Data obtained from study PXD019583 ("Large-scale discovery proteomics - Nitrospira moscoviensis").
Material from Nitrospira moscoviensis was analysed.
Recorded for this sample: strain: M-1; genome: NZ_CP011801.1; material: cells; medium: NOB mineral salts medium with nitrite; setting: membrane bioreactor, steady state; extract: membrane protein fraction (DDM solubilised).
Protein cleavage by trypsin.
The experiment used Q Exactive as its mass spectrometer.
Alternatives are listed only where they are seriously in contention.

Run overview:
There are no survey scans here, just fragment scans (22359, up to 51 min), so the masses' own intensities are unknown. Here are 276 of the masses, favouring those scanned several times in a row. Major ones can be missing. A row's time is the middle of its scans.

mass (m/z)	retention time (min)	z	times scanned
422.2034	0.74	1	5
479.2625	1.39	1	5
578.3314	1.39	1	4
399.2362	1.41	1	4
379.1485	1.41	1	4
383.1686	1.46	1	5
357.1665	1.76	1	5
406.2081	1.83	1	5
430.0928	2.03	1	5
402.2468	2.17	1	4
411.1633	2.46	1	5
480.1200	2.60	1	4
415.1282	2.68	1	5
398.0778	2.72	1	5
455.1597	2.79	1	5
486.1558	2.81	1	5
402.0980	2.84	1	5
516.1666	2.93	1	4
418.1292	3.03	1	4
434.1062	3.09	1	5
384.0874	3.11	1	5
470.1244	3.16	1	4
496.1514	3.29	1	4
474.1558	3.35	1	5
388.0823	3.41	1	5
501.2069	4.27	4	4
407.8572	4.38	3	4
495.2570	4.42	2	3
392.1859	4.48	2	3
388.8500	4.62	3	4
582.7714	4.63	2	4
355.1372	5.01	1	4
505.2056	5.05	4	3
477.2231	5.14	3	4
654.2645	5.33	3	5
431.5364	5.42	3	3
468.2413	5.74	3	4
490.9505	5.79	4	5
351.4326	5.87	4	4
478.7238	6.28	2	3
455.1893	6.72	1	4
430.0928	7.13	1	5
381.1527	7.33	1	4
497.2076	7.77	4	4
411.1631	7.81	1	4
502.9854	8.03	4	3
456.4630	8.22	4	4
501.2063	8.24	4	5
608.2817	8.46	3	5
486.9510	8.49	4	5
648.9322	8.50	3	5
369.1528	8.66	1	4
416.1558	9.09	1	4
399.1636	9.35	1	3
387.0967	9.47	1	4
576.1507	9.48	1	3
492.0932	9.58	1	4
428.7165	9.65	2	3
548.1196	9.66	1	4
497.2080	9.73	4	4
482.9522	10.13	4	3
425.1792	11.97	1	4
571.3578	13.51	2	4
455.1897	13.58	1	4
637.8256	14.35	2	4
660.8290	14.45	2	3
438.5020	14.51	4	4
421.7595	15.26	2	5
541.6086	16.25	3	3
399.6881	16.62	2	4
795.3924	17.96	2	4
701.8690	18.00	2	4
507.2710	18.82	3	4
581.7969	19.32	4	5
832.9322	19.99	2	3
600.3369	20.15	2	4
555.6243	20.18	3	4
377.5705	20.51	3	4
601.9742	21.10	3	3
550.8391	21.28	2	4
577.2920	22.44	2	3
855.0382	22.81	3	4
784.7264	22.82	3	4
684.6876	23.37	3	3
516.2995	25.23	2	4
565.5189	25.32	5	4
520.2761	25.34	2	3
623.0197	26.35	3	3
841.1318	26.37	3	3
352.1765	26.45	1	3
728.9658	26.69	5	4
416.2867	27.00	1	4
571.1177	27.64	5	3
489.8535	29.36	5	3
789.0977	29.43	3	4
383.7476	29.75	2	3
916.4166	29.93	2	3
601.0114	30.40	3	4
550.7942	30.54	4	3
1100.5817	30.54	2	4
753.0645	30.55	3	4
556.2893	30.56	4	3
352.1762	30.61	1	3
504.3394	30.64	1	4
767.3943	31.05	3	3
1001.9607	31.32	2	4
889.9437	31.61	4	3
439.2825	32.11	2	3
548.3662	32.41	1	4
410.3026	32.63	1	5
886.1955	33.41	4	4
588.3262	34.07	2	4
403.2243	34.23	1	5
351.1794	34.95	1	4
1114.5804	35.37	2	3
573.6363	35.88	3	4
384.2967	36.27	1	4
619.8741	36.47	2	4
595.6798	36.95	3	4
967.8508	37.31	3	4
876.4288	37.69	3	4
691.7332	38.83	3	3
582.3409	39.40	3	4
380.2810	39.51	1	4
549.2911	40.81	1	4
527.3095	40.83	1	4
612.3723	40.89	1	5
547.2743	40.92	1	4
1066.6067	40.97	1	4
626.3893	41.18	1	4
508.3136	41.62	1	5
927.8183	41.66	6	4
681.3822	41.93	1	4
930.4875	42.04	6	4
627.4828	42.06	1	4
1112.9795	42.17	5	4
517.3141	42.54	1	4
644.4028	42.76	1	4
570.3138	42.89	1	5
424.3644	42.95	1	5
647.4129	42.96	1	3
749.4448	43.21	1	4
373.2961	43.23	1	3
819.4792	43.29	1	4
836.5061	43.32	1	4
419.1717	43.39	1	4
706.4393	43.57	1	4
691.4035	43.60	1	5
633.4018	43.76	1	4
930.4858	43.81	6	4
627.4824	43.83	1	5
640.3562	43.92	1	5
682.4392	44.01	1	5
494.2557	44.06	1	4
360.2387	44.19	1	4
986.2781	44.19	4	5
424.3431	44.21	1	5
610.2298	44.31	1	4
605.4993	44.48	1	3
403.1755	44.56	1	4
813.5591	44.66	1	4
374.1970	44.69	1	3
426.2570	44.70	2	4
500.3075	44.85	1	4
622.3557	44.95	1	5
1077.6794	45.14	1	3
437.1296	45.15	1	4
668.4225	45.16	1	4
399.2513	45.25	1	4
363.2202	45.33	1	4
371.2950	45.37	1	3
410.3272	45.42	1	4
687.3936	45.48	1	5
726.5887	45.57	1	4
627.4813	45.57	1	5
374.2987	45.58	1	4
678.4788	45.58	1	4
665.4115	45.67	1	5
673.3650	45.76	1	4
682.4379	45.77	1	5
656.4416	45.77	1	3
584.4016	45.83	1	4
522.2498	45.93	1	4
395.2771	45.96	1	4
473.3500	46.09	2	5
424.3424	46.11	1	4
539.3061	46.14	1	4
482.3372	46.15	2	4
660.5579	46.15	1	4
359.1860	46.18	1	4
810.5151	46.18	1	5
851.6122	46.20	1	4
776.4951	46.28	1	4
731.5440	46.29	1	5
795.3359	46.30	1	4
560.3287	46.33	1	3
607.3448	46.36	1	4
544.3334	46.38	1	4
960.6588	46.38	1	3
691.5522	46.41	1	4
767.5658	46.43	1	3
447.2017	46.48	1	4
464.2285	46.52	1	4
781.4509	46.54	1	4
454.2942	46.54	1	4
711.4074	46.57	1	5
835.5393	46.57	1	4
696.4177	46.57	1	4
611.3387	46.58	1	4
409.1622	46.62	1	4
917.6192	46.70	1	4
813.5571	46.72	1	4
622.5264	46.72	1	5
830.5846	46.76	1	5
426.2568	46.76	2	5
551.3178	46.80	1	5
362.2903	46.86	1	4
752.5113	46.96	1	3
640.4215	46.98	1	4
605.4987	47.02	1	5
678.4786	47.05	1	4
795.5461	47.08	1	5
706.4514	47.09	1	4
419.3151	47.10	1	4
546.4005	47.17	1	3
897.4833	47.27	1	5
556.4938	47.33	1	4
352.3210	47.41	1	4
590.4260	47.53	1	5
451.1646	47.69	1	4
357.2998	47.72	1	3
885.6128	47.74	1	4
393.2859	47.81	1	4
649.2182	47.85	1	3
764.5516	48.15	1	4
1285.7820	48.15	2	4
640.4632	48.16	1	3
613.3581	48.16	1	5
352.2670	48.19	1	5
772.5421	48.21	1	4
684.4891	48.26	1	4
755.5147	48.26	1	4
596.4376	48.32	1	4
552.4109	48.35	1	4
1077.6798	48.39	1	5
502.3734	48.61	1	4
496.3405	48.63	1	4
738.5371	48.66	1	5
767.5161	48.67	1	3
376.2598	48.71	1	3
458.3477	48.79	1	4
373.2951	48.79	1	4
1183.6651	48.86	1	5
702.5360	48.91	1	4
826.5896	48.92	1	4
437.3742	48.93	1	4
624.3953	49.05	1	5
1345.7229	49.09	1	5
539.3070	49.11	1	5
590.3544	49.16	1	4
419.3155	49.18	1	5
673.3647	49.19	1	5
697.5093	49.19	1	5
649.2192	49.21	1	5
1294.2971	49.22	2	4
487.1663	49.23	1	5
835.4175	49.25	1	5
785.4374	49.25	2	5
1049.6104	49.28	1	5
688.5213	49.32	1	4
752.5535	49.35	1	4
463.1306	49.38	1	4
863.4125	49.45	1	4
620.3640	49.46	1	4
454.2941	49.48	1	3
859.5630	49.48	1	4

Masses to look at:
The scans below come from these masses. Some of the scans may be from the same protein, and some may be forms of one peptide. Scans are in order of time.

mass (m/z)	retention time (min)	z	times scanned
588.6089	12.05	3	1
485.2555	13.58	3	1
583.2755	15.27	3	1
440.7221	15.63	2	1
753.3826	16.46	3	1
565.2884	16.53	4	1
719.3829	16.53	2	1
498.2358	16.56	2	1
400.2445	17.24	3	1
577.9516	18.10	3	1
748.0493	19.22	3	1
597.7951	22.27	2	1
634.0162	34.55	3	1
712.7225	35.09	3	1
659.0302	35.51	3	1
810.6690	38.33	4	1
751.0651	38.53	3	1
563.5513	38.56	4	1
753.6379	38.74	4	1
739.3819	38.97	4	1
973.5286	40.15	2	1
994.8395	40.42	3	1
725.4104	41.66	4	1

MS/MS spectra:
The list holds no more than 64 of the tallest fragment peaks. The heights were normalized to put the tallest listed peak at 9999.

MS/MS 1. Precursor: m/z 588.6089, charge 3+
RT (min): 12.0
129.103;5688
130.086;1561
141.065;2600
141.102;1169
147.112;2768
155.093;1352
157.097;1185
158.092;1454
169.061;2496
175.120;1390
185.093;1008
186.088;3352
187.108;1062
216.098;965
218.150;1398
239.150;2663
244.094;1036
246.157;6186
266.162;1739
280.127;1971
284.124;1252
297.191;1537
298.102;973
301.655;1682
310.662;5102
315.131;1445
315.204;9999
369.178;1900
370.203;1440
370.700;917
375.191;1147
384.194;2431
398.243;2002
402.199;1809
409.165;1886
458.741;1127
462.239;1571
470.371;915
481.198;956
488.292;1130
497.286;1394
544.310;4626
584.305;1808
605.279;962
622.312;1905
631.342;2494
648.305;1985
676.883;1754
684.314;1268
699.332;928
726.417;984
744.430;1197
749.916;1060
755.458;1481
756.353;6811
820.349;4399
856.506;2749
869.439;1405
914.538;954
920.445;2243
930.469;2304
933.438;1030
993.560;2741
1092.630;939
Sequence: HKPSSM[Oxidation]FLGDADM[Oxidation]PAK 0.99
Source protein: Rieske iron-sulfur protein (NITMOv2_4519, A0A0K2GIW0)
Ions assigned: 315.204 [y3]; 756.353 [y8-64]; 129.103 [y1-18]; 820.349 [y8]; 147.112 [y1]; 398.243 [y4-64]; 648.305 [y6]; 584.305 [y6-64]; 266.162 [b2]; 462.239 [y4]; 130.086 [y1-17]; 297.191 [y3-18]; 869.439 [y9-64]; 218.150 [y2]; 684.314 [b6]; 244.094 [GDA internal]; 933.438 [y9]; 699.332 [y7-64]
Probable second peptide in the scan: ANEVM[Oxidation]LVHTQGRVPAK (3+, m/z 589.32): 186.088 [b2]; 315.131 [b3]; 755.458 [y7]; 856.506 [y8]; 993.560 [y9]; 1092.630 [y10]

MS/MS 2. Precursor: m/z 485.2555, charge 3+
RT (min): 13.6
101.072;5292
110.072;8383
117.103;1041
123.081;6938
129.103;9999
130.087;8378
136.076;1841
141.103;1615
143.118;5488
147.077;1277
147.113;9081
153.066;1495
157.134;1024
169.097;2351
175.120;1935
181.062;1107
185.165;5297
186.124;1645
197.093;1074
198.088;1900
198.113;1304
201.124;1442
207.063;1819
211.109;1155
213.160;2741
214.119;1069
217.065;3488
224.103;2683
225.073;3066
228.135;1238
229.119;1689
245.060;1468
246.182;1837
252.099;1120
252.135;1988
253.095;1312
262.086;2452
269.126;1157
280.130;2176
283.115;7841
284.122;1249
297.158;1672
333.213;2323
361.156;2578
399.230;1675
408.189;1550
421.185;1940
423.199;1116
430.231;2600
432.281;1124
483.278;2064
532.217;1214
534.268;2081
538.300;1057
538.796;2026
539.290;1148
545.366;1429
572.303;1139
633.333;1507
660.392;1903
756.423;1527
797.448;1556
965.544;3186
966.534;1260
Sequence: M[Oxidation]NVQPAHDIVSVK 0.99
Source protein: Rieske iron-sulfur protein (NITMOv2_4519, A0A0K2GIW0)
Ions assigned: 129.103 [y1-18]; 147.113 [y1]; 110.072 [imm. H]; 130.087 [y1-17]; 101.072 [imm. Q]; 965.544 [y9]; 361.156 [b3]; 262.086 [b2]; 333.213 [y3]; 534.268 [PAHDI internal]; 483.278 [y9^2]; 538.796 [y10-17^2]; 421.185 [PAHD internal]; 660.392 [y6]; 198.088 [b2-64]; 246.182 [y2]; 399.230 [y7^2]; 297.158 [b3-64]; 797.448 [y7]; 633.333 [PAHDIV internal]; 245.060 [b2-17]; 545.366 [y5]; 432.281 [y4]; 538.300 [y10-18^2]

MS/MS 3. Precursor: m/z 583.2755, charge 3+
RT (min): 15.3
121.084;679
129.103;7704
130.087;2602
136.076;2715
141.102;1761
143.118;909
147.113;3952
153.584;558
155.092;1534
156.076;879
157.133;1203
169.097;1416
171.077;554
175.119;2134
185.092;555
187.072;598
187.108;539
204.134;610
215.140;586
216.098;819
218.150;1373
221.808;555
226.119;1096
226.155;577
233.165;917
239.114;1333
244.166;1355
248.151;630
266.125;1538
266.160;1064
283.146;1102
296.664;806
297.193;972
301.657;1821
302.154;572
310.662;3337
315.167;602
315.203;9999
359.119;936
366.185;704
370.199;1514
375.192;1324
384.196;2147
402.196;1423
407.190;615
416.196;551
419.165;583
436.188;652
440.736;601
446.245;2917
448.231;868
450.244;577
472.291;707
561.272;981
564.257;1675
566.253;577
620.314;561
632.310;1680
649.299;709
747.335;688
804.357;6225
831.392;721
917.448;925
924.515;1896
Relative to scan 1, the neutral mass is about 16.00 Da lighter. Shared peaks include that scan's b2, y1, y2 and y3. Shifted by that mass: scan 1's y4 to 446.245, y6 to 632.310, y8 to 804.357, y9 to 917.448.
Sequence: HKPSSM[Oxidation]FLGDADMPAK 0.99
Source protein: Rieske iron-sulfur protein (NITMOv2_4519, A0A0K2GIW0)
Ions assigned: 315.203 [y3]; 129.103 [y1-18]; 804.357 [y8]; 147.113 [y1]; 446.245 [y4]; 130.087 [y1-17]; 632.310 [y6]; 218.150 [y2]; 266.160 [b2]; 561.272 [y5]; 297.193 [y3-18]; 359.119 [GDAD internal]; 917.448 [y9]; 831.392 [b7]; 747.335 [y7]; 248.151 [b2-18]; 407.190 [b7-18^2]; 450.244 [b4]; 620.314 [b6-64]; 416.196 [b7^2]

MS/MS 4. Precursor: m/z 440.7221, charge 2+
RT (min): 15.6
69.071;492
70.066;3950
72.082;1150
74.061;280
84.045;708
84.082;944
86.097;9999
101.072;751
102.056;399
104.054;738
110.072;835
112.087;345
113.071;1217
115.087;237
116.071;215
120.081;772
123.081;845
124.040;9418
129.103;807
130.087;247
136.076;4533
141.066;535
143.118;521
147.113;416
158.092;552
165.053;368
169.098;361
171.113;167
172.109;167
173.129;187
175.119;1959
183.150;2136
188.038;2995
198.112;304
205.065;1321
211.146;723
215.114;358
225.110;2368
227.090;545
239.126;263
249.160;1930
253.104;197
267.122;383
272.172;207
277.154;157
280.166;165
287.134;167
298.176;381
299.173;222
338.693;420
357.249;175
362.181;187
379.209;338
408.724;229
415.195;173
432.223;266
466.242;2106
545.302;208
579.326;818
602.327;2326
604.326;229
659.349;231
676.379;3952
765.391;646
Sequence: GM[Oxidation]PLSFGR 0.99
Source protein: Rieske iron-sulfur protein (NITMOv2_4519, A0A0K2GIW0)
Ions assigned: 86.097 [imm. L/I]; 676.379 [y6]; 70.066 [imm. P]; 225.110 [y4-17^2]; 183.150 [PL-28 internal]; 466.242 [y4]; 175.119 [y1]; 205.065 [b2]; 579.326 [y5]; 120.081 [imm. F]; 104.054 [imm. M]; 211.146 [PL internal]; 158.092 [y1-17]; 141.066 [b2-64]; 338.693 [y6^2]; 298.176 [PLS internal]; 215.114 [y2-17]; 112.087 [imm. R-17]; 379.209 [y3]; 659.349 [y6-17]; 408.724 [p-64^2]; 362.181 [y3-17]; 280.166 [PLS-18 internal]
Probable second peptide in the scan: IYGLQER (2+, m/z 439.74): 277.154 [b2]; 432.223 [y3]; 545.302 [y4]; 602.327 [y5]; 765.391 [y6]

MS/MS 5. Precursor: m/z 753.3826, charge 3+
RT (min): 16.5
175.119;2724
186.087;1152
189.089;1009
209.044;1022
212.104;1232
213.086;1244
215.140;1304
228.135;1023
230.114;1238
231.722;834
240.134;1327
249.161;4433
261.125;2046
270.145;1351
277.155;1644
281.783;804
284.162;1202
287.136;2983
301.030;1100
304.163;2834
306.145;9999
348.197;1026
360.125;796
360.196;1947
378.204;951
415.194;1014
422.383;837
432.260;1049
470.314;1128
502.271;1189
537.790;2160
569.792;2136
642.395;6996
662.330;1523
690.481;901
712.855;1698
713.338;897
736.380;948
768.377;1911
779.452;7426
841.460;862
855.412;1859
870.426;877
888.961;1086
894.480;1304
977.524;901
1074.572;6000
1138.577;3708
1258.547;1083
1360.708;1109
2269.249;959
Sequence: AAYLTSVQTGQPM[Oxidation]DHPLKER 0.99
Source protein: Rieske iron-sulfur protein (NITMOv2_4519, A0A0K2GIW0)
Ions assigned: 306.145 [b3]; 779.452 [y6]; 642.395 [y5]; 1074.572 [y9-64]; 249.161 [YL-28 internal]; 1138.577 [y9]; 287.136 [y2-17]; 304.163 [y2]; 175.119 [y1]; 537.790 [y9-64^2]; 569.792 [y9^2]; 768.377 [y13-17^2]; 712.855 [y12^2]; 277.155 [YL internal]; 662.330 [y11^2]; 215.140 [LT internal]; 894.480 [y7]; 230.114 [QT internal]; 212.104 [QT-18 internal]; 502.271 [b5-18]; 186.087 [GQ internal]; 1360.708 [y12-64]; 432.260 [y3]; 228.135 [VQ internal]; 415.194 [QTGQ internal]; 189.089 [TS internal]; 378.204 [YLT internal]; 977.524 [y8-64]; 360.125 [PM[Oxidation]D internal]

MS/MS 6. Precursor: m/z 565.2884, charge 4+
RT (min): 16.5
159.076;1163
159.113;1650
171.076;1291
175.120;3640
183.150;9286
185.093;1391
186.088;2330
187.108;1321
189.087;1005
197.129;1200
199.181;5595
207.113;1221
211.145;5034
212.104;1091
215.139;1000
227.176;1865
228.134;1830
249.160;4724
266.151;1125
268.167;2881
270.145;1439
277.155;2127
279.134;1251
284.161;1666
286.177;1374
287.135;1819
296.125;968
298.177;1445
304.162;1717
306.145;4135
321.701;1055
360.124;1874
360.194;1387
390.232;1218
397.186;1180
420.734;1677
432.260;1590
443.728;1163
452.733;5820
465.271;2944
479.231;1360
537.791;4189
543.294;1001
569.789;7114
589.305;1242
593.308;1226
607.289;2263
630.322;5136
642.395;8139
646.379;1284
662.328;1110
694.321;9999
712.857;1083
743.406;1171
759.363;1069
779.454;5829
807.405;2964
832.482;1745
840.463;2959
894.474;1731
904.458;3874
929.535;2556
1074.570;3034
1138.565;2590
The same neutral mass as scan 5, at another charge and at about the same time. Recurring here: scan 5's y3, y5, y6, y7, y9, y9^2, y11^2 and y12^2.
Sequence: AAYLTSVQTGQPM[Oxidation]DHPLKER 0.99
Source protein: Rieske iron-sulfur protein (NITMOv2_4519, A0A0K2GIW0)
Ions assigned: 642.395 [y5]; 569.789 [y9^2]; 779.454 [y6]; 537.791 [y9-64^2]; 306.145 [b3]; 175.120 [y1]; 1074.570 [y9-64]; 1138.565 [y9]; 360.124 [PM[Oxidation]D internal]; 287.135 [y2-17]; 894.474 [y7]; 304.162 [y2]; 432.260 [y3]; 589.305 [b6-18]; 390.232 [y6^2]; 662.328 [y11^2]; 712.857 [y12^2]; 321.701 [y5^2]
Probable second peptide in the scan: LLPLSGAGAGM[Oxidation]K (2+, m/z 565.82): 227.176 [b2]; 479.231 [y5]; 607.289 [y7]; 694.321 [y8]; 807.405 [y9]; 904.458 [y10]

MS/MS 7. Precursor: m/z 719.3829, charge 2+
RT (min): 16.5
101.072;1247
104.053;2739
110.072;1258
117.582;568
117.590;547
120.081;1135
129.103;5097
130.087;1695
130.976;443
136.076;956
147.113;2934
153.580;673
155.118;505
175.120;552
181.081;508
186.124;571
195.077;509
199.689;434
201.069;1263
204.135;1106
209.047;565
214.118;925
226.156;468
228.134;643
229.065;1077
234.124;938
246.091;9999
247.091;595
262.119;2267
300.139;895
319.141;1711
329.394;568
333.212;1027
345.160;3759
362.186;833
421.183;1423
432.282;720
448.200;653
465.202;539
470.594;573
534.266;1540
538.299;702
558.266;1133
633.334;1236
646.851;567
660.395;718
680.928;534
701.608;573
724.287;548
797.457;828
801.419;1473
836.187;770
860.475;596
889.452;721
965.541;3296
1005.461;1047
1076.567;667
Compared with scan 2, the neutral mass is about 15.99 Da lighter. Shared peaks include scan 2's y1, y3, y4, y6, y7 and y9. Shifted by that mass: scan 2's b2 to 246.091, b3 to 345.160.
Sequence: MNVQPAHDIVSVK 0.99
Source protein: Rieske iron-sulfur protein (NITMOv2_4519, A0A0K2GIW0)
Ions assigned: 246.091 [b2]; 129.103 [y1-18]; 345.160 [b3]; 965.541 [y9]; 147.113 [y1]; 104.053 [imm. M]; 130.087 [y1-17]; 534.266 [PAHDI internal]; 421.183 [PAHD internal]; 110.072 [imm. H]; 101.072 [imm. Q]; 633.334 [PAHDIV internal]; 229.065 [b2-17]; 333.212 [y3]; 214.118 [NV internal]; 797.457 [y7]; 432.282 [y4]; 660.395 [y6]; 538.299 [y10-18^2]; 1076.567 [y10-17]; 228.134 [VQ internal]; 186.124 [NV-28 internal]

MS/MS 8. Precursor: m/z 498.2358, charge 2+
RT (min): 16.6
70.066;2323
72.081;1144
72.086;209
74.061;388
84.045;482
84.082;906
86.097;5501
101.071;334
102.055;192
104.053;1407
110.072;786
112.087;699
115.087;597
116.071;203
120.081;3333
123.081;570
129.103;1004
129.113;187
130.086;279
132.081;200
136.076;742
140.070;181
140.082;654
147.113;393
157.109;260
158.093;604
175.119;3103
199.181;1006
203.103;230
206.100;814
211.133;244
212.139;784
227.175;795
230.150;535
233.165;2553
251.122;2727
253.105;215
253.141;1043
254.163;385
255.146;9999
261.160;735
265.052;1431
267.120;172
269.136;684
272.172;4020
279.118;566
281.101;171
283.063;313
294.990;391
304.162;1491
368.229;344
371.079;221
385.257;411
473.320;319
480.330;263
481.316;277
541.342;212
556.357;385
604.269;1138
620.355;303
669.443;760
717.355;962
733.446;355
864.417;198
Sequence: MFLGQDER 0.99
Source protein: Rieske iron-sulfur protein (NITMOv2_4519, A0A0K2GIW0)
Ions assigned: 86.097 [imm. L/I]; 120.081 [imm. F]; 175.119 [y1]; 251.122 [a2]; 304.162 [y2]; 104.053 [imm. M]; 604.269 [y5]; 717.355 [y6]; 112.087 [imm. R-17]; 158.093 [y1-17]; 279.118 [b2]; 84.045 [imm. E-18]; 101.071 [imm. Q]; 157.109 [y1-18]; 864.417 [y7]; 102.055 [imm. E]; 129.113 [imm. R]

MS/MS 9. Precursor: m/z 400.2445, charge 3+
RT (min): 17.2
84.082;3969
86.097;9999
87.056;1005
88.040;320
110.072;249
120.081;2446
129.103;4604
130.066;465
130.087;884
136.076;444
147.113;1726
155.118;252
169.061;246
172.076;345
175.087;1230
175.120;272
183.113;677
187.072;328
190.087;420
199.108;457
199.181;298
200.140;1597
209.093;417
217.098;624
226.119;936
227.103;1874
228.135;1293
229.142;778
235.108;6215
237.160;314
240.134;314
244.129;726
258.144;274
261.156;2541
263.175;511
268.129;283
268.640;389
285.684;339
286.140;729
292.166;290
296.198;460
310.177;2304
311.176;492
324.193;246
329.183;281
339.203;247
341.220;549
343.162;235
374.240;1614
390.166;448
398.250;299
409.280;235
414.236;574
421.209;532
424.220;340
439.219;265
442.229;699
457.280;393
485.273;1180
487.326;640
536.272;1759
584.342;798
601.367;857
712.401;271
Sequence: AKEGVINLLNK 0.99
Source protein: Bacterioferritin (bfrB, A0A0K2G8K8)
Ions assigned: 86.097 [imm. L/I]; 129.103 [y1-18]; 84.082 [imm. K-17]; 261.156 [y2]; 147.113 [y1]; 374.240 [y3]; 200.140 [b2]; 485.273 [b5]; 87.056 [imm. N]; 130.087 [y1-17]; 601.367 [y5]; 584.342 [y5-17]; 286.140 [EGV internal]; 244.129 [y2-17]; 183.113 [b2-17]; 487.326 [y4]; 414.236 [KEGV internal]; 341.220 [INL internal]; 457.280 [a5]; 268.129 [EGV-18 internal]; 329.183 [b3]; 712.401 [b7]

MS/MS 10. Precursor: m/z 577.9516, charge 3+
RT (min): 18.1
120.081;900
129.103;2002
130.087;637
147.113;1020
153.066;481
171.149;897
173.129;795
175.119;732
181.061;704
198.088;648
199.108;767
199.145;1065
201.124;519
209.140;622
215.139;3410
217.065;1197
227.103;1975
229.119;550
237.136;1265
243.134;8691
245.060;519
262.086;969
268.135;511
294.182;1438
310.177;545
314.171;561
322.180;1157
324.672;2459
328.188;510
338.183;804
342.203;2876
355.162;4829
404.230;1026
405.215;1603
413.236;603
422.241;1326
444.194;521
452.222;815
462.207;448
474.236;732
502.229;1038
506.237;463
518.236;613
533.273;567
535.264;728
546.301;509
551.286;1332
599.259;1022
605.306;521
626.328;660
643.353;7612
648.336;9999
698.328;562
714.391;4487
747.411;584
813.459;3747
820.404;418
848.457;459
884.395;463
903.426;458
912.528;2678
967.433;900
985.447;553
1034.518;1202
Sequence: M[Oxidation]NTVHVGETVPEQFK 0.99
Source protein: Bacterioferritin (bfrB, A0A0K2G8K8)
Ions assigned: 648.336 [y5]; 355.162 [PEQ internal]; 324.672 [y5^2]; 129.103 [y1-18]; 405.215 [y3-17]; 294.182 [y2]; 551.286 [y4]; 422.241 [y3]; 1034.518 [y9]; 502.229 [PEQF internal]; 404.230 [y3-18]; 599.259 [b5]; 147.113 [y1]; 262.086 [b2]; 120.081 [imm. F]; 967.433 [b9-18]; 338.183 [TVH internal]; 535.264 [b5-64]; 198.088 [b2-64]; 130.087 [y1-17]; 747.411 [y6]; 533.273 [y4-18]; 698.328 [b6]; 985.447 [b9]; 444.194 [b4-18]; 245.060 [b2-17]; 884.395 [b8]; 848.457 [y7]; 462.207 [b4]
Probable second peptide in the scan: IEVVAPGVNTR (2+, m/z 577.83): 175.119 [y1]; 243.134 [b2]; 342.203 [b3]; 546.301 [y5]; 643.353 [y6]; 714.391 [y7]; 813.459 [y8]; 912.528 [y9]

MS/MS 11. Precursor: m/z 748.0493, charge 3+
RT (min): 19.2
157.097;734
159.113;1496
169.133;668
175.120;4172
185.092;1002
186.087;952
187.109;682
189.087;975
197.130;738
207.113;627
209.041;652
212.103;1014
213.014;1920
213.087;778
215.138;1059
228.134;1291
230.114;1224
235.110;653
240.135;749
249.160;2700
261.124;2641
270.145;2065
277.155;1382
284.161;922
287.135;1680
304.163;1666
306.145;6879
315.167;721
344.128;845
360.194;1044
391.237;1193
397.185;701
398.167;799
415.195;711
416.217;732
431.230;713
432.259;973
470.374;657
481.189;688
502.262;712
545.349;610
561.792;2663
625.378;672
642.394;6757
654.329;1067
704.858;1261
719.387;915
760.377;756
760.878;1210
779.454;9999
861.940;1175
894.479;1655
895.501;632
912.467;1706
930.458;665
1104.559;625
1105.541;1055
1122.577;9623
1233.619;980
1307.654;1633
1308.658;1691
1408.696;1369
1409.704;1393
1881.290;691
Relative to scan 6, the neutral mass is about 16.00 Da lighter. Recurring here: scan 6's b3, y1, y2, y3, y5, y6 and y7. Shifted by that mass, divided by the ion's charge: scan 6's y9 to 1122.577, y9^2 to 561.792, y11^2 to 654.329, y12^2 to 704.858.
Sequence: AAYLTSVQTGQPMDHPLKER 0.99
Source protein: Rieske iron-sulfur protein (NITMOv2_4519, A0A0K2GIW0)
Ions assigned: 779.454 [y6]; 1122.577 [y9]; 306.145 [b3]; 642.394 [y5]; 175.120 [y1]; 249.160 [YL-28 internal]; 561.792 [y9^2]; 912.467 [y16^2]; 1308.658 [y11 13C]; 287.135 [y2-17]; 304.163 [y2]; 894.479 [y7]; 1307.654 [y11]; 159.113 [SV-28 internal]; 1409.704 [y12 13C]; 277.155 [YL internal]; 1408.696 [y12]; 228.134 [VQ internal]; 704.858 [y12^2]; 230.114 [QT internal]; 760.878 [y13-17^2 13C]; 861.940 [y15^2]; 654.329 [y11^2]; 215.138 [LT internal]; 1105.541 [y9-17]; 212.103 [QT-18 internal]; 1233.619 [y10-17]; 189.087 [TS internal]; 432.259 [y3]; 186.087 [GQ internal]; 344.128 [PMD internal]; 760.377 [y13-17^2]; 197.130 [LT-18 internal]; 416.217 [TSVQ internal]; 315.167 [SVQ internal]; 502.262 [b5-18]; 415.195 [QTGQ internal]; 481.189 [PMDH internal]; 187.109 [SV internal]; 625.378 [y5-17]; 235.110 [AY internal]; 207.113 [AY-28 internal]; 1104.559 [y9-18]; 545.349 [y4]

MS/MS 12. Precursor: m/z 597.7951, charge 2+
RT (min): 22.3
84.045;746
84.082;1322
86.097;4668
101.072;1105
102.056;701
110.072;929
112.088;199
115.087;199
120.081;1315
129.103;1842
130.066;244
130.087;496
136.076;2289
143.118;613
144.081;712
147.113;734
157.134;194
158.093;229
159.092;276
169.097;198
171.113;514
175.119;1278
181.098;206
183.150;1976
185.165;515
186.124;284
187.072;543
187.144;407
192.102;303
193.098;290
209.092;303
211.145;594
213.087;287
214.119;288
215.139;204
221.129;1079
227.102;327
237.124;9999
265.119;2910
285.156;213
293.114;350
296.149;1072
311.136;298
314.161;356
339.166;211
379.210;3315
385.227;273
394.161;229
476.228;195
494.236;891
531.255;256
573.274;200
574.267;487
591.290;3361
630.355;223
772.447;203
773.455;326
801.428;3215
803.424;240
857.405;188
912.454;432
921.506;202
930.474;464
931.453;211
Sequence: TYEPIPN[Deamidated]GFR 0.99
Source protein: Rieske iron-sulfur protein (NITMOv2_4519, A0A0K2GIW0)
Ions assigned: 237.124 [a2]; 86.097 [imm. L/I]; 591.290 [y5]; 379.210 [y3]; 801.428 [y7]; 265.119 [b2]; 136.076 [imm. Y]; 183.150 [PI-28 internal]; 120.081 [imm. F]; 175.119 [y1]; 296.149 [y5^2]; 494.236 [y4]; 84.045 [imm. E-18]; 102.056 [imm. E]; 211.145 [PI internal]; 574.267 [y5-17]; 930.474 [y8]; 912.454 [y8-18]; 293.114 [YE internal]; 227.102 [EP internal]; 209.092 [EP-18 internal]; 213.087 [PN[Deamidated] internal]; 394.161 [b3]; 158.093 [y1-17]; 112.088 [imm. R-17]; 476.228 [y4-18]

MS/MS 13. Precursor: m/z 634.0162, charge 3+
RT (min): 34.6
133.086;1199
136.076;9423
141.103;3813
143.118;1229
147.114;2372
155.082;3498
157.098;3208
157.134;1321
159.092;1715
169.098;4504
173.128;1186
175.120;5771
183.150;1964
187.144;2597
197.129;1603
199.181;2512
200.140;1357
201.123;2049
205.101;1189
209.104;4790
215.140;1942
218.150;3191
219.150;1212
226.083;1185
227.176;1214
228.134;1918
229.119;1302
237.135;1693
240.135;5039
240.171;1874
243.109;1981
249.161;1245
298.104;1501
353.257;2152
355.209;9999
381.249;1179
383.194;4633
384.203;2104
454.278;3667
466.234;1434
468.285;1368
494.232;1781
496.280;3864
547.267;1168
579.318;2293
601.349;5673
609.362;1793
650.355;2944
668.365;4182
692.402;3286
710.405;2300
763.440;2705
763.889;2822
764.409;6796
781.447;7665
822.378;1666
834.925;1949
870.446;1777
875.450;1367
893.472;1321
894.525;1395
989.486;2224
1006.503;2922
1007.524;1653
Sequence: ILTAD[Dehydrated]LTAINQYFVHAK 0.75; ILT[Dehydrated]ADLTAINQYFVHAK 0.15
Source protein: Bacterioferritin (bfrB, A0A0K2G8K8)
Ions assigned (first sequence): 355.209 [y3]; 136.076 [imm. Y]; 781.447 [b8]; 764.409 [y6]; 601.349 [y5]; 209.104 [HA internal]; 383.194 [LTAD[Dehydrated] internal]; 496.280 [b5]; 454.278 [y4]; 692.402 [b7-18]; 218.150 [y2]; 1006.503 [y8]; 763.440 [b8-18]; 187.144 [LT-28 internal]; 199.181 [a2]; 147.114 [y1]; 710.405 [b7]; 989.486 [y8-17]; 384.203 [FVH internal]; 201.123 [y2-17]; 243.109 [NQ internal]; 215.140 [LT internal]; 228.134 [IN internal]; 609.362 [b6]; 237.135 [VH internal]; 197.129 [LT-18 internal]; 894.525 [b9]; 468.285 [a5]; 875.450 [y7-17]; 200.140 [y2-18]; 227.176 [b2]; 381.249 [b4-18]; 547.267 [YFVH internal]

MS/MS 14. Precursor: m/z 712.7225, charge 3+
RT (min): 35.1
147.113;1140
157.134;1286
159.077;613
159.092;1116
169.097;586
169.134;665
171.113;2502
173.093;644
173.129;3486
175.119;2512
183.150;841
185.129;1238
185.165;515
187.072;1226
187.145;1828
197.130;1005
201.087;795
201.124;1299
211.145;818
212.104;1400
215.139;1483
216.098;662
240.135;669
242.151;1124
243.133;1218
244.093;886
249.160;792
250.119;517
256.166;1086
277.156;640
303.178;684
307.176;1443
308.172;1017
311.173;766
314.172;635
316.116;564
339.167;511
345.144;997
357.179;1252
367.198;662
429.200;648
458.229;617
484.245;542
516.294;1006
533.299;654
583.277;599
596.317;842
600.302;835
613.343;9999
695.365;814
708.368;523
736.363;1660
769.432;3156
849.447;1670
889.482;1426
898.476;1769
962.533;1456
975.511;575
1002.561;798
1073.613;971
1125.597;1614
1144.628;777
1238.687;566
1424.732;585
Sequence: ADELIGHILYLEGVPNVQR 0.99
Source protein: Bacterioferritin (bfrB, A0A0K2G8K8)
Ions assigned: 613.343 [y5]; 769.432 [y7]; 175.119 [y1]; 171.113 [IG internal]; 898.476 [y8]; 849.447 [b8]; 736.363 [b7]; 1125.597 [b10]; 215.139 [EL-28 internal]; 962.533 [b9]; 307.176 [y5^2]; 212.104 [PN internal]; 187.072 [b2]; 243.133 [EL internal]; 308.172 [IGH internal]; 516.294 [y4]; 197.130 [VP internal]; 596.317 [y5-17]; 249.160 [LY-28 internal]; 311.173 [VPN internal]; 303.178 [y2]; 169.134 [VP-28 internal]; 429.200 [b4]; 277.156 [LY internal]; 159.077 [a2]; 1424.732 [b13]; 1238.687 [b11]; 316.116 [b3]; 708.368 [a7]

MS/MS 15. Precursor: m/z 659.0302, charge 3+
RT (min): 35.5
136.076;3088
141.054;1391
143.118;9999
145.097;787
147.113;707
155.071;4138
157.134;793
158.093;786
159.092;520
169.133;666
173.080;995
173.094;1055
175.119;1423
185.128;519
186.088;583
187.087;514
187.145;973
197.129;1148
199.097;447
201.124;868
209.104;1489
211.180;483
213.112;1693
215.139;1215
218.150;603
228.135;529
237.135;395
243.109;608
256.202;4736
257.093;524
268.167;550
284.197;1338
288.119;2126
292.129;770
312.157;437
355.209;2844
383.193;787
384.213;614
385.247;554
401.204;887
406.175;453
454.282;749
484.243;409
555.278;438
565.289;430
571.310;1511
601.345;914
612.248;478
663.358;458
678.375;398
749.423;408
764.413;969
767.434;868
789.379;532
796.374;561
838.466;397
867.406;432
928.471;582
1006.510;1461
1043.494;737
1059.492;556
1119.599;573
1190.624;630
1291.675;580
Sequence: [Carbamidomethyl]-ILTADLTAINQYFVHAK 0.70
Source protein: Bacterioferritin (bfrB, A0A0K2G8K8), if the peptide is right
Ions assigned: 143.118 [a1]; 256.202 [a2]; 136.076 [imm. Y]; 355.209 [y3]; 288.119 [TAD internal]; 571.310 [b5]; 209.104 [HA internal]; 1006.510 [y8]; 284.197 [b2]; 215.139 [LT internal]; 197.129 [LT-18 internal]; 173.094 [TA internal]; 187.145 [LT-28 internal]; 764.413 [y6]; 601.345 [y5]; 401.204 [LTAD internal]; 201.124 [y2-17]; 767.434 [b7-18]; 157.134 [AI-28 internal]; 145.097 [TA-28 internal]; 292.129 [QY internal]; 454.282 [y4]; 147.113 [y1]; 1190.624 [y10]; 243.109 [NQ internal]; 218.150 [y2]; 1291.675 [y11]; 1119.599 [y9]; 385.247 [b3]; 228.135 [IN internal]; 185.128 [AI internal]; 406.175 [NQY internal]; 838.466 [b8-18]; 237.135 [VH internal]

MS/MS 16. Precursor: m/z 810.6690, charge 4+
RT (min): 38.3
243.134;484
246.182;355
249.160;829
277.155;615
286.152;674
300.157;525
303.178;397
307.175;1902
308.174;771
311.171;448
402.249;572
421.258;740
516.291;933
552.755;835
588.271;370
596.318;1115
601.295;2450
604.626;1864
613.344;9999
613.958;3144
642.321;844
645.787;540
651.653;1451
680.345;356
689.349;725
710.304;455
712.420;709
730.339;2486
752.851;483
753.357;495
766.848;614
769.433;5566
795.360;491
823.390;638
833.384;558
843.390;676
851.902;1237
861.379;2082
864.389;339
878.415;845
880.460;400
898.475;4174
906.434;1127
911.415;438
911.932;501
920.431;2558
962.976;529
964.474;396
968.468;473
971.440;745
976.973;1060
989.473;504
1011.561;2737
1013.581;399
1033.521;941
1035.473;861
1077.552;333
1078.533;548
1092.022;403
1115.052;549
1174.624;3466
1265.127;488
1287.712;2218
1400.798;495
Against scan 14, this peptide measures about 1103.50 Da heavier. The peaks in common include scan 14's y2, y4, y5, y5^2, y7 and y8.
Sequence: ERSIDEMKDADELIGHILYLEGVPNVQR 0.99
Source protein: Bacterioferritin (bfrB, A0A0K2G8K8)
Ions assigned: 613.344 [y5]; 769.433 [y7]; 898.475 [y8]; 1174.624 [y10]; 613.958 [b16^3]; 1011.561 [y9]; 920.431 [b16^2]; 730.339 [b6]; 601.295 [b5]; 1287.712 [y11]; 861.379 [b7]; 307.175 [y5^2]; 651.653 [b17^3]; 851.902 [b15^2]; 596.318 [y5-17]; 976.973 [b17^2]; 1033.521 [b18^2]; 516.291 [y4]; 552.755 [b9^2]; 249.160 [LY-28 internal]; 308.174 [IGH internal]; 421.258 [LIGH internal]; 689.349 [b18^3]; 712.420 [y6]; 843.390 [b15-17^2]; 286.152 [b2]; 823.390 [b14^2]; 277.155 [LY internal]; 766.848 [b13^2]; 402.249 [y3]; 833.384 [a7]; 1115.052 [b19^2]; 645.787 [b11^2]; 300.157 [LEG internal]; 989.473 [b8]; 911.932 [b16-17^2]; 1400.798 [y12]; 243.134 [EL internal]; 968.468 [b17-17^2]; 710.304 [b12^2]; 311.171 [VPN internal]; 880.460 [y23^3]; 303.178 [y2]; 588.271 [b10^2]

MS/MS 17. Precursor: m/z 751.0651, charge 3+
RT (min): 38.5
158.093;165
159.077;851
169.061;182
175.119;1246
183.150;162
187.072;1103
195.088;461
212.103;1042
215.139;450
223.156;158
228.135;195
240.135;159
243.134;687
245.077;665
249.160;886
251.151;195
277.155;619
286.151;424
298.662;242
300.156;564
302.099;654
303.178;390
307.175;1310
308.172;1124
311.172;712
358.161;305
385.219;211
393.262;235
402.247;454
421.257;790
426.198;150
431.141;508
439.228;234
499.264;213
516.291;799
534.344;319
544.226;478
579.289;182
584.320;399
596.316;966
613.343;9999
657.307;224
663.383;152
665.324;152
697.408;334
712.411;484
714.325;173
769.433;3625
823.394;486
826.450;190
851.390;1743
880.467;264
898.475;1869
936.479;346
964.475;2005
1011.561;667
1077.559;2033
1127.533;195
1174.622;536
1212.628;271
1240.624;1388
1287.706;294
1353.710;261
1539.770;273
Compared with scan 14, the neutral mass is about 115.03 Da heavier. The peaks in common include scan 14's y1, y2, y4, y5, y5^2, y7 and y8. Moved by the same mass: scan 14's b2 to 302.099 (b3 here), b3 to 431.141 (b4 here), b4 to 544.226 (b5 here), b7 to 851.390 (b8 here), b8 to 964.475 (b9 here).
Sequence: DADELIGHILYLEGVPNVQR 0.99
Source protein: Bacterioferritin (bfrB, A0A0K2G8K8)
Ions assigned: 613.343 [y5]; 769.433 [y7]; 1077.559 [b10]; 964.475 [b9]; 898.475 [y8]; 851.390 [b8]; 1240.624 [b11]; 307.175 [y5^2]; 175.119 [y1]; 308.172 [IGH internal]; 187.072 [b2]; 212.103 [PN internal]; 596.316 [y5-17]; 249.160 [LY-28 internal]; 159.077 [a2]; 516.291 [y4]; 421.257 [LIGH internal]; 311.172 [VPN internal]; 243.134 [EL internal]; 1011.561 [y9]; 245.077 [DE internal]; 302.099 [b3]; 277.155 [LY internal]; 300.156 [LEG internal]; 1174.622 [y10]; 431.141 [b4]; 823.394 [a8]; 712.411 [y6]; 544.226 [b5]; 195.088 [GH internal]; 402.247 [y3]; 215.139 [EL-28 internal]; 286.151 [y2-17]; 303.178 [y2]; 936.479 [a9]; 358.161 [DEL internal]; 1287.706 [y11]; 1539.770 [b14]; 1212.628 [a11]; 880.467 [y8-18]; 1353.710 [b12]; 298.662 [y5-17^2]; 439.228 [PNVQ internal]; 657.307 [b6]; 499.264 [y4-17]; 385.219 [y7^2]; 251.151 [HI internal]; 228.135 [VQ internal]; 169.061 [b2-18]; 714.325 [b7]; 158.093 [y1-17]; 223.156 [HI-28 internal]; 426.198 [b8^2]

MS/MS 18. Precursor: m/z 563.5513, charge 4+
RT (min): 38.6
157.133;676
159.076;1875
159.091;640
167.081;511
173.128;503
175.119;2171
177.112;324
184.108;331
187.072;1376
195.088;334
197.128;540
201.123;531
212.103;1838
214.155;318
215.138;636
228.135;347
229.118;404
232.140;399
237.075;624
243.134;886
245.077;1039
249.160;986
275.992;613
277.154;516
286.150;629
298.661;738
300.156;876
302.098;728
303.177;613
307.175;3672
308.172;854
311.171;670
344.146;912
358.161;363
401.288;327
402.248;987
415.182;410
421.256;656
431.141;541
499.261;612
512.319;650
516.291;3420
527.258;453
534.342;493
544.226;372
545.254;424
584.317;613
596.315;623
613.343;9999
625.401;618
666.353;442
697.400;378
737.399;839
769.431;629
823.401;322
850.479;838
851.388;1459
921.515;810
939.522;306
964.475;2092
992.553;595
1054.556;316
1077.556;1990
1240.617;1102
Same neutral mass as scan 17, at another charge and at about the same time. Shared peaks include scan 17's b11, y1, y2, y3, y4, y5, y5^2 and y7.
Sequence: DADELIGHILYLEGVPNVQR 0.99
Source protein: Bacterioferritin (bfrB, A0A0K2G8K8)
Ions assigned: 613.343 [y5]; 307.175 [y5^2]; 516.291 [y4]; 175.119 [y1]; 964.475 [b9]; 1077.556 [b10]; 159.076 [a2]; 212.103 [PN internal]; 851.388 [b8]; 187.072 [b2]; 1240.617 [b11]; 245.077 [DE internal]; 402.248 [y3]; 249.160 [LY-28 internal]; 243.134 [EL internal]; 300.156 [LEG internal]; 308.172 [IGH internal]; 298.661 [y5-17^2]; 302.098 [b3]; 311.171 [VPN internal]; 421.256 [LIGH internal]; 215.138 [EL-28 internal]; 286.150 [y2-17]; 769.431 [y7]; 596.315 [y5-17]; 303.177 [y2]; 499.261 [y4-17]; 431.141 [b4]; 197.128 [VP internal]; 277.154 [LY internal]; 544.226 [b5]; 358.161 [DEL internal]; 228.135 [VQ internal]; 195.088 [GH internal]; 184.108 [PN-28 internal]; 823.401 [a8]

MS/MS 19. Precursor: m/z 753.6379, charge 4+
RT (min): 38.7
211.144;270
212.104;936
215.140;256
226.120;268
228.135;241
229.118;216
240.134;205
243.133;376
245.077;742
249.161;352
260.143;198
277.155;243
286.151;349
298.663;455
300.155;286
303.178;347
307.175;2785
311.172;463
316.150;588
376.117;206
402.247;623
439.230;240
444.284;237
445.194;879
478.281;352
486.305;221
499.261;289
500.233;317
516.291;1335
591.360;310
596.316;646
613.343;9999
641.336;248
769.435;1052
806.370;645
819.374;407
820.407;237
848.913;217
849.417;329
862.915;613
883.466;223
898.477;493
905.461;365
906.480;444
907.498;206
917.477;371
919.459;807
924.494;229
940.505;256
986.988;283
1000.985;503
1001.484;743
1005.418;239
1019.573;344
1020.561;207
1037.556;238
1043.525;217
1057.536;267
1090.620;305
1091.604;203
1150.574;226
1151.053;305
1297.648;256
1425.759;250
Sequence: SIDEMKDADELIGH[Carbamidomethyl]ILYLEGVPNVQR 0.45; SIDEMKDADE[Carbamidomethyl]LIGHILYLEGVPNVQR 0.15; SIDEMK[Carbamidomethyl]DADELIGHILYLEGVPNVQR 0.05
Source protein: Bacterioferritin (bfrB, A0A0K2G8K8), if the peptide is right
Ions assigned (first sequence): 613.343 [y5]; 307.175 [y5^2]; 516.291 [y4]; 769.435 [y7]; 212.104 [PN internal]; 445.194 [b4]; 919.459 [b16^2]; 1001.484 [b17^2 13C]; 245.077 [DE internal]; 596.316 [y5-17]; 806.370 [b14^2]; 402.247 [y3]; 862.915 [b15^2]; 316.150 [b3]; 1000.985 [b17^2]; 898.477 [y8]; 311.172 [VPN internal]; 298.663 [y5-17^2]; 243.133 [EL internal]; 478.281 [LIGH[Carbamidomethyl] internal]; 249.161 [LY-28 internal]; 286.151 [y2-17]; 303.178 [y2]; 499.261 [y4-17]; 300.155 [LEG internal]; 1057.536 [b18^2]; 215.140 [EL-28 internal]; 277.155 [LY internal]; 228.135 [VQ internal]; 439.230 [PNVQ internal]; 1005.418 [b9]; 1150.574 [b20^2]; 229.118 [ID internal]; 376.117 [DEM internal]; 260.143 [MK internal]

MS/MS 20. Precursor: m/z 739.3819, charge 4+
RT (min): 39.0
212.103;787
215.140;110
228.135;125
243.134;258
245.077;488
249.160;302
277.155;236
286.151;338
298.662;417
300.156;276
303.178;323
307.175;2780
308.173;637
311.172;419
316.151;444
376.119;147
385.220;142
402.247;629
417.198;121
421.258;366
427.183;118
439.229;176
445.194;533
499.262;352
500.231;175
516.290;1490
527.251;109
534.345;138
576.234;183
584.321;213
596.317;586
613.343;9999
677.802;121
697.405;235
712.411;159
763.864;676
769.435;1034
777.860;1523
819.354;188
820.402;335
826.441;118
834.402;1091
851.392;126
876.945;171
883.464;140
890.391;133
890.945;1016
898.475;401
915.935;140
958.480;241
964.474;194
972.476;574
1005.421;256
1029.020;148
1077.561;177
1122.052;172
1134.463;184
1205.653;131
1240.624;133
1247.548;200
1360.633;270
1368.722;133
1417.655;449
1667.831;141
Compared with scan 16, this peptide measures about 285.15 Da lighter. The peaks in common include scan 16's y2, y3, y4, y5, y5^2, y6, y7 and y8. Shifted by that mass, divided by the ion's charge: that scan's b5 to 316.151 (b3 here), b6 to 445.194 (b4 here), b7 to 576.234 (b5 here), b16^2 to 777.860 (b14^2 here), b17^2 to 834.402 (b15^2 here).
Sequence: SIDEMKDADELIGHILYLEGVPNVQR 0.99
Source protein: Bacterioferritin (bfrB, A0A0K2G8K8)
Ions assigned: 613.343 [y5]; 307.175 [y5^2]; 777.860 [b14^2]; 516.290 [y4]; 834.402 [b15^2]; 769.435 [y7]; 890.945 [b16^2]; 212.103 [PN internal]; 308.173 [IGH internal]; 402.247 [y3]; 596.317 [y5-17]; 972.476 [b17^2]; 445.194 [b4]; 245.077 [DE internal]; 1417.655 [b13]; 316.151 [b3]; 311.172 [VPN internal]; 298.662 [y5-17^2]; 898.475 [y8]; 421.258 [LIGH internal]; 499.262 [y4-17]; 286.151 [y2-17]; 303.178 [y2]; 249.160 [LY-28 internal]; 300.156 [LEG internal]; 1360.633 [b12]; 243.134 [EL internal]; 1005.421 [b9]; 277.155 [LY internal]; 1247.548 [b11]; 819.354 [b7]; 1134.463 [b10]; 576.234 [b5]; 439.229 [PNVQ internal]; 1122.052 [b20^2]; 712.411 [y6]; 1029.020 [b18^2]; 376.119 [DEM internal]; 385.220 [y7^2]; 890.391 [b8]; 228.135 [VQ internal]; 417.198 [a4]; 427.183 [b4-18]; 215.140 [EL-28 internal]

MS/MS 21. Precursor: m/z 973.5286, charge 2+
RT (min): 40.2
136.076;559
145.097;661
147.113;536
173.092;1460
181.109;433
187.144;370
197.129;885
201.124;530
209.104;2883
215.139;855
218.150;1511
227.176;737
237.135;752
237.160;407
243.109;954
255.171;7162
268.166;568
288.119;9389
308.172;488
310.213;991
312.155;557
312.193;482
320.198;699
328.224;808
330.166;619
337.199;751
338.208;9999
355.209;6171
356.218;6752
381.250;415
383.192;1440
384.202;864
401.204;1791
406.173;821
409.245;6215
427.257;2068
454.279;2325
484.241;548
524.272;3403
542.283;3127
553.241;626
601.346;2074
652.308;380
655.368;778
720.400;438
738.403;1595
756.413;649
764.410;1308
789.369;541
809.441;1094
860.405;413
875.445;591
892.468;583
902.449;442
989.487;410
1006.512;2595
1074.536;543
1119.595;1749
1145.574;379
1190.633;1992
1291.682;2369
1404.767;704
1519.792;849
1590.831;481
Sequence: [Formyl]-ILTADLTAINQYFVHAK 0.90
Source protein: Bacterioferritin (bfrB, A0A0K2G8K8)
Ions assigned: 338.208 [b3-18]; 288.119 [TAD internal]; 255.171 [b2]; 356.218 [b3]; 409.245 [b4-18]; 355.209 [y3]; 524.272 [b5-18]; 542.283 [b5]; 209.104 [HA internal]; 1006.512 [y8]; 1291.682 [y11]; 454.279 [y4]; 601.346 [y5]; 427.257 [b4]; 1190.633 [y10]; 401.204 [LTAD internal]; 1119.595 [y9]; 738.403 [b7-18]; 218.150 [y2]; 173.092 [TA internal]; 764.410 [y6]; 809.441 [b8-18]; 243.109 [NQ internal]; 197.129 [LT-18 internal]; 384.202 [FVH internal]; 215.139 [LT internal]; 1519.792 [y13]; 406.173 [NQY internal]; 328.224 [a3]; 655.368 [b6]; 237.135 [VH internal]; 337.199 [y3-18]; 227.176 [a2]; 1404.767 [y12]; 145.097 [TA-28 internal]; 756.413 [b7]; 553.241 [NQYF internal]; 330.166 [DLT internal]; 875.445 [y7-17]; 892.468 [y7]; 136.076 [imm. Y]; 312.155 [DLT-18 internal]; 147.113 [y1]; 201.124 [y2-17]; 308.172 [VHA internal]; 1590.831 [y14]; 181.109 [HA-28 internal]; 989.487 [y8-17]; 237.160 [b2-18]; 187.144 [LT-28 internal]

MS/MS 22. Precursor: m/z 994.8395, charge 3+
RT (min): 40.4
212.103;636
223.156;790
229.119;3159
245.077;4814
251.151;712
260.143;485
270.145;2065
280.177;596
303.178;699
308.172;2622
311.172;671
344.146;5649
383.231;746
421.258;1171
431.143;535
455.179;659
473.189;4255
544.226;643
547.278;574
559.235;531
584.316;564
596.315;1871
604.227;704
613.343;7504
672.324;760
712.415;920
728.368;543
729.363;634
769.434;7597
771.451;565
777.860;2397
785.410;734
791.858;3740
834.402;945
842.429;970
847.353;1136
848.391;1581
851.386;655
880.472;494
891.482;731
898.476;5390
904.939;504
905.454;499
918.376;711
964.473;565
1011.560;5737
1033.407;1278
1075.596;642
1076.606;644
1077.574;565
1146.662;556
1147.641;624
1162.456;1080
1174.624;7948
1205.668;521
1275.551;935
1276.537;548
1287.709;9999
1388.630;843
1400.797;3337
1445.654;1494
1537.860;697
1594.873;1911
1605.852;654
Compared with scan 20, the neutral mass is about 28.00 Da heavier. Shared peaks include scan 20's y2, y5, y6, y7 and y8. Shifted by that mass: that scan's b3 to 344.146, b4 to 473.189, b5 to 604.227, b7 to 847.353, b9 to 1033.407.
Sequence: [Formyl]-SIDEMKDADELIGHILYLEGVPNVQR 0.80; S[Formyl]IDEMKDADELIGHILYLEGVPNVQR 0.05
Source protein: Bacterioferritin (bfrB, A0A0K2G8K8)
Ions assigned (first sequence): 1287.709 [y11]; 1174.624 [y10]; 769.434 [y7]; 613.343 [y5]; 1011.560 [y9]; 344.146 [b3]; 898.476 [y8]; 245.077 [DE internal]; 473.189 [b4]; 791.858 [b14^2]; 1400.797 [y12]; 229.119 [b2]; 308.172 [IGH internal]; 1594.873 [y14]; 596.315 [y5-17]; 1445.654 [b13]; 1033.407 [b9]; 421.258 [LIGH internal]; 847.353 [b7]; 1162.456 [b10]; 1275.551 [b11]; 712.415 [y6]; 1388.630 [b12]; 223.156 [HI-28 internal]; 251.151 [HI internal]; 604.227 [b5]; 303.178 [y2]; 1537.860 [y13]; 311.172 [VPN internal]; 455.179 [b4-18]; 212.103 [PN internal]; 431.143 [DADE internal]; 904.939 [b16^2]; 880.472 [y8-18]; 260.143 [MK internal]

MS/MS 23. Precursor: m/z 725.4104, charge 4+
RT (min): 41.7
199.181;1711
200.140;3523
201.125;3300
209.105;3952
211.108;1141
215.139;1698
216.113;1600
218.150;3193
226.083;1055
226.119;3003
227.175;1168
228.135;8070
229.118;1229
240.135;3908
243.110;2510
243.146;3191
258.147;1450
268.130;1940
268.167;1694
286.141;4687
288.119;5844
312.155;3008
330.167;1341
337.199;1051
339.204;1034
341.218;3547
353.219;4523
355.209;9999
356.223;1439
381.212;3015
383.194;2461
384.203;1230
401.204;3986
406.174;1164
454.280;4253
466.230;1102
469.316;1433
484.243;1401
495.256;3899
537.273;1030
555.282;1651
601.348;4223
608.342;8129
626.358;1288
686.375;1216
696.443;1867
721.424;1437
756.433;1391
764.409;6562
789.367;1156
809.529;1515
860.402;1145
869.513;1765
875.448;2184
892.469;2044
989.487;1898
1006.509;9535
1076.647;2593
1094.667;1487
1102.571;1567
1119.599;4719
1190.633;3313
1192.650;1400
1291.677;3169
Relative to scan 21, the neutral mass is about 952.57 Da heavier. Shared peaks include that scan's y4, y5, y6, y7, y8, y9, y10 and y11.
Sequence: EGVINLLNKILTADLTAINQYFVHAK 0.99
Source protein: Bacterioferritin (bfrB, A0A0K2G8K8)
Ions assigned: 355.209 [y3]; 1006.509 [y8]; 608.342 [b6-18]; 228.135 [IN internal]; 764.409 [y6]; 288.119 [TAD internal]; 1119.599 [y9]; 286.141 [b3]; 454.280 [y4]; 601.348 [y5]; 401.204 [LTAD internal]; 209.105 [HA internal]; 495.256 [b5-18]; 341.218 [INL internal]; 200.140 [y2-18]; 1190.633 [y10]; 201.125 [y2-17]; 218.150 [y2]; 243.146 [NK internal]; 1291.677 [y11]; 381.212 [b4-18]; 312.155 [DLT-18 internal]; 1076.647 [b10-18]; 243.110 [NQ internal]; 875.448 [y7-17]; 892.469 [y7]; 268.130 [b3-18]; 989.487 [y8-17]; 199.181 [LL-28 internal]; 215.139 [LT internal]; 1102.571 [y9-17]; 1094.667 [b10]; 258.147 [a3]; 721.424 [b7-18]; 469.316 [LLNK internal]; 330.167 [DLT internal]; 626.358 [b6]; 384.203 [FVH internal]; 229.118 [DL internal]; 227.175 [LL internal]; 406.174 [NQY internal]; 337.199 [y3-18]

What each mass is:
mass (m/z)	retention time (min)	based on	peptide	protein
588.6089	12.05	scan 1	HKPSSM[Oxidation]FLGDADM[Oxidation]PAK	Rieske iron-sulfur protein (A0A0K2GIW0)
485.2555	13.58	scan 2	M[Oxidation]NVQPAHDIVSVK	Rieske iron-sulfur protein (A0A0K2GIW0)
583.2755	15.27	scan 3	HKPSSM[Oxidation]FLGDADMPAK	Rieske iron-sulfur protein (A0A0K2GIW0)
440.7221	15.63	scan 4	GM[Oxidation]PLSFGR	Rieske iron-sulfur protein (A0A0K2GIW0)
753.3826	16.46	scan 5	AAYLTSVQTGQPM[Oxidation]DHPLKER	Rieske iron-sulfur protein (A0A0K2GIW0)
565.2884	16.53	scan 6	AAYLTSVQTGQPM[Oxidation]DHPLKER	Rieske iron-sulfur protein (A0A0K2GIW0)
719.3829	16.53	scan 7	MNVQPAHDIVSVK	Rieske iron-sulfur protein (A0A0K2GIW0)
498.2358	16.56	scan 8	MFLGQDER	Rieske iron-sulfur protein (A0A0K2GIW0)
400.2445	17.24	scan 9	AKEGVINLLNK	bfrB
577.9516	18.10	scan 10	M[Oxidation]NTVHVGETVPEQFK	bfrB
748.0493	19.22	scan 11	AAYLTSVQTGQPMDHPLKER	Rieske iron-sulfur protein (A0A0K2GIW0)
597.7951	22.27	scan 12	TYEPIPN[Deamidated]GFR	Rieske iron-sulfur protein (A0A0K2GIW0)
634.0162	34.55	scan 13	ILTAD[Dehydrated]LTAINQYFVHAK (site uncertain)	bfrB
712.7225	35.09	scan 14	ADELIGHILYLEGVPNVQR	bfrB
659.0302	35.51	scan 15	[Carbamidomethyl]-ILTADLTAINQYFVHAK (uncertain)	bfrB, if the peptide is right
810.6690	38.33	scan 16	ERSIDEMKDADELIGHILYLEGVPNVQR	bfrB
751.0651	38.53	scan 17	DADELIGHILYLEGVPNVQR	bfrB
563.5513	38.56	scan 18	DADELIGHILYLEGVPNVQR	bfrB
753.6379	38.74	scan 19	SIDEMKDADELIGH[Carbamidomethyl]ILYLEGVPNVQR (only a guess)	bfrB, if the peptide is right
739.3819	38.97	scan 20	SIDEMKDADELIGHILYLEGVPNVQR	bfrB
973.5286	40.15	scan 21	[Formyl]-ILTADLTAINQYFVHAK	bfrB
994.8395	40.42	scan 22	[Formyl]-SIDEMKDADELIGHILYLEGVPNVQR (site uncertain)	bfrB
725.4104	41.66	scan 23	EGVINLLNKILTADLTAINQYFVHAK	bfrB

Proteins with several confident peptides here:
- Scans 1, 2, 3, 4, 5, 6, 7, 8, 11 and 12: 6 peptides of Rieske iron-sulfur protein (NITMOv2_4519, A0A0K2GIW0). These scans cover residues 1-13, 66-73, 197-206, 294-301, 312-327 and 334-353 of its 360 residues.
- Scans 9, 10, 13, 14, 16, 17, 18, 20, 21, 22 and 23: 8 peptides of Bacterioferritin (bfrB, A0A0K2G8K8). These scans cover residues 3-30 and 46-88 of its 158 residues. Scans 15 and 19 may belong here too.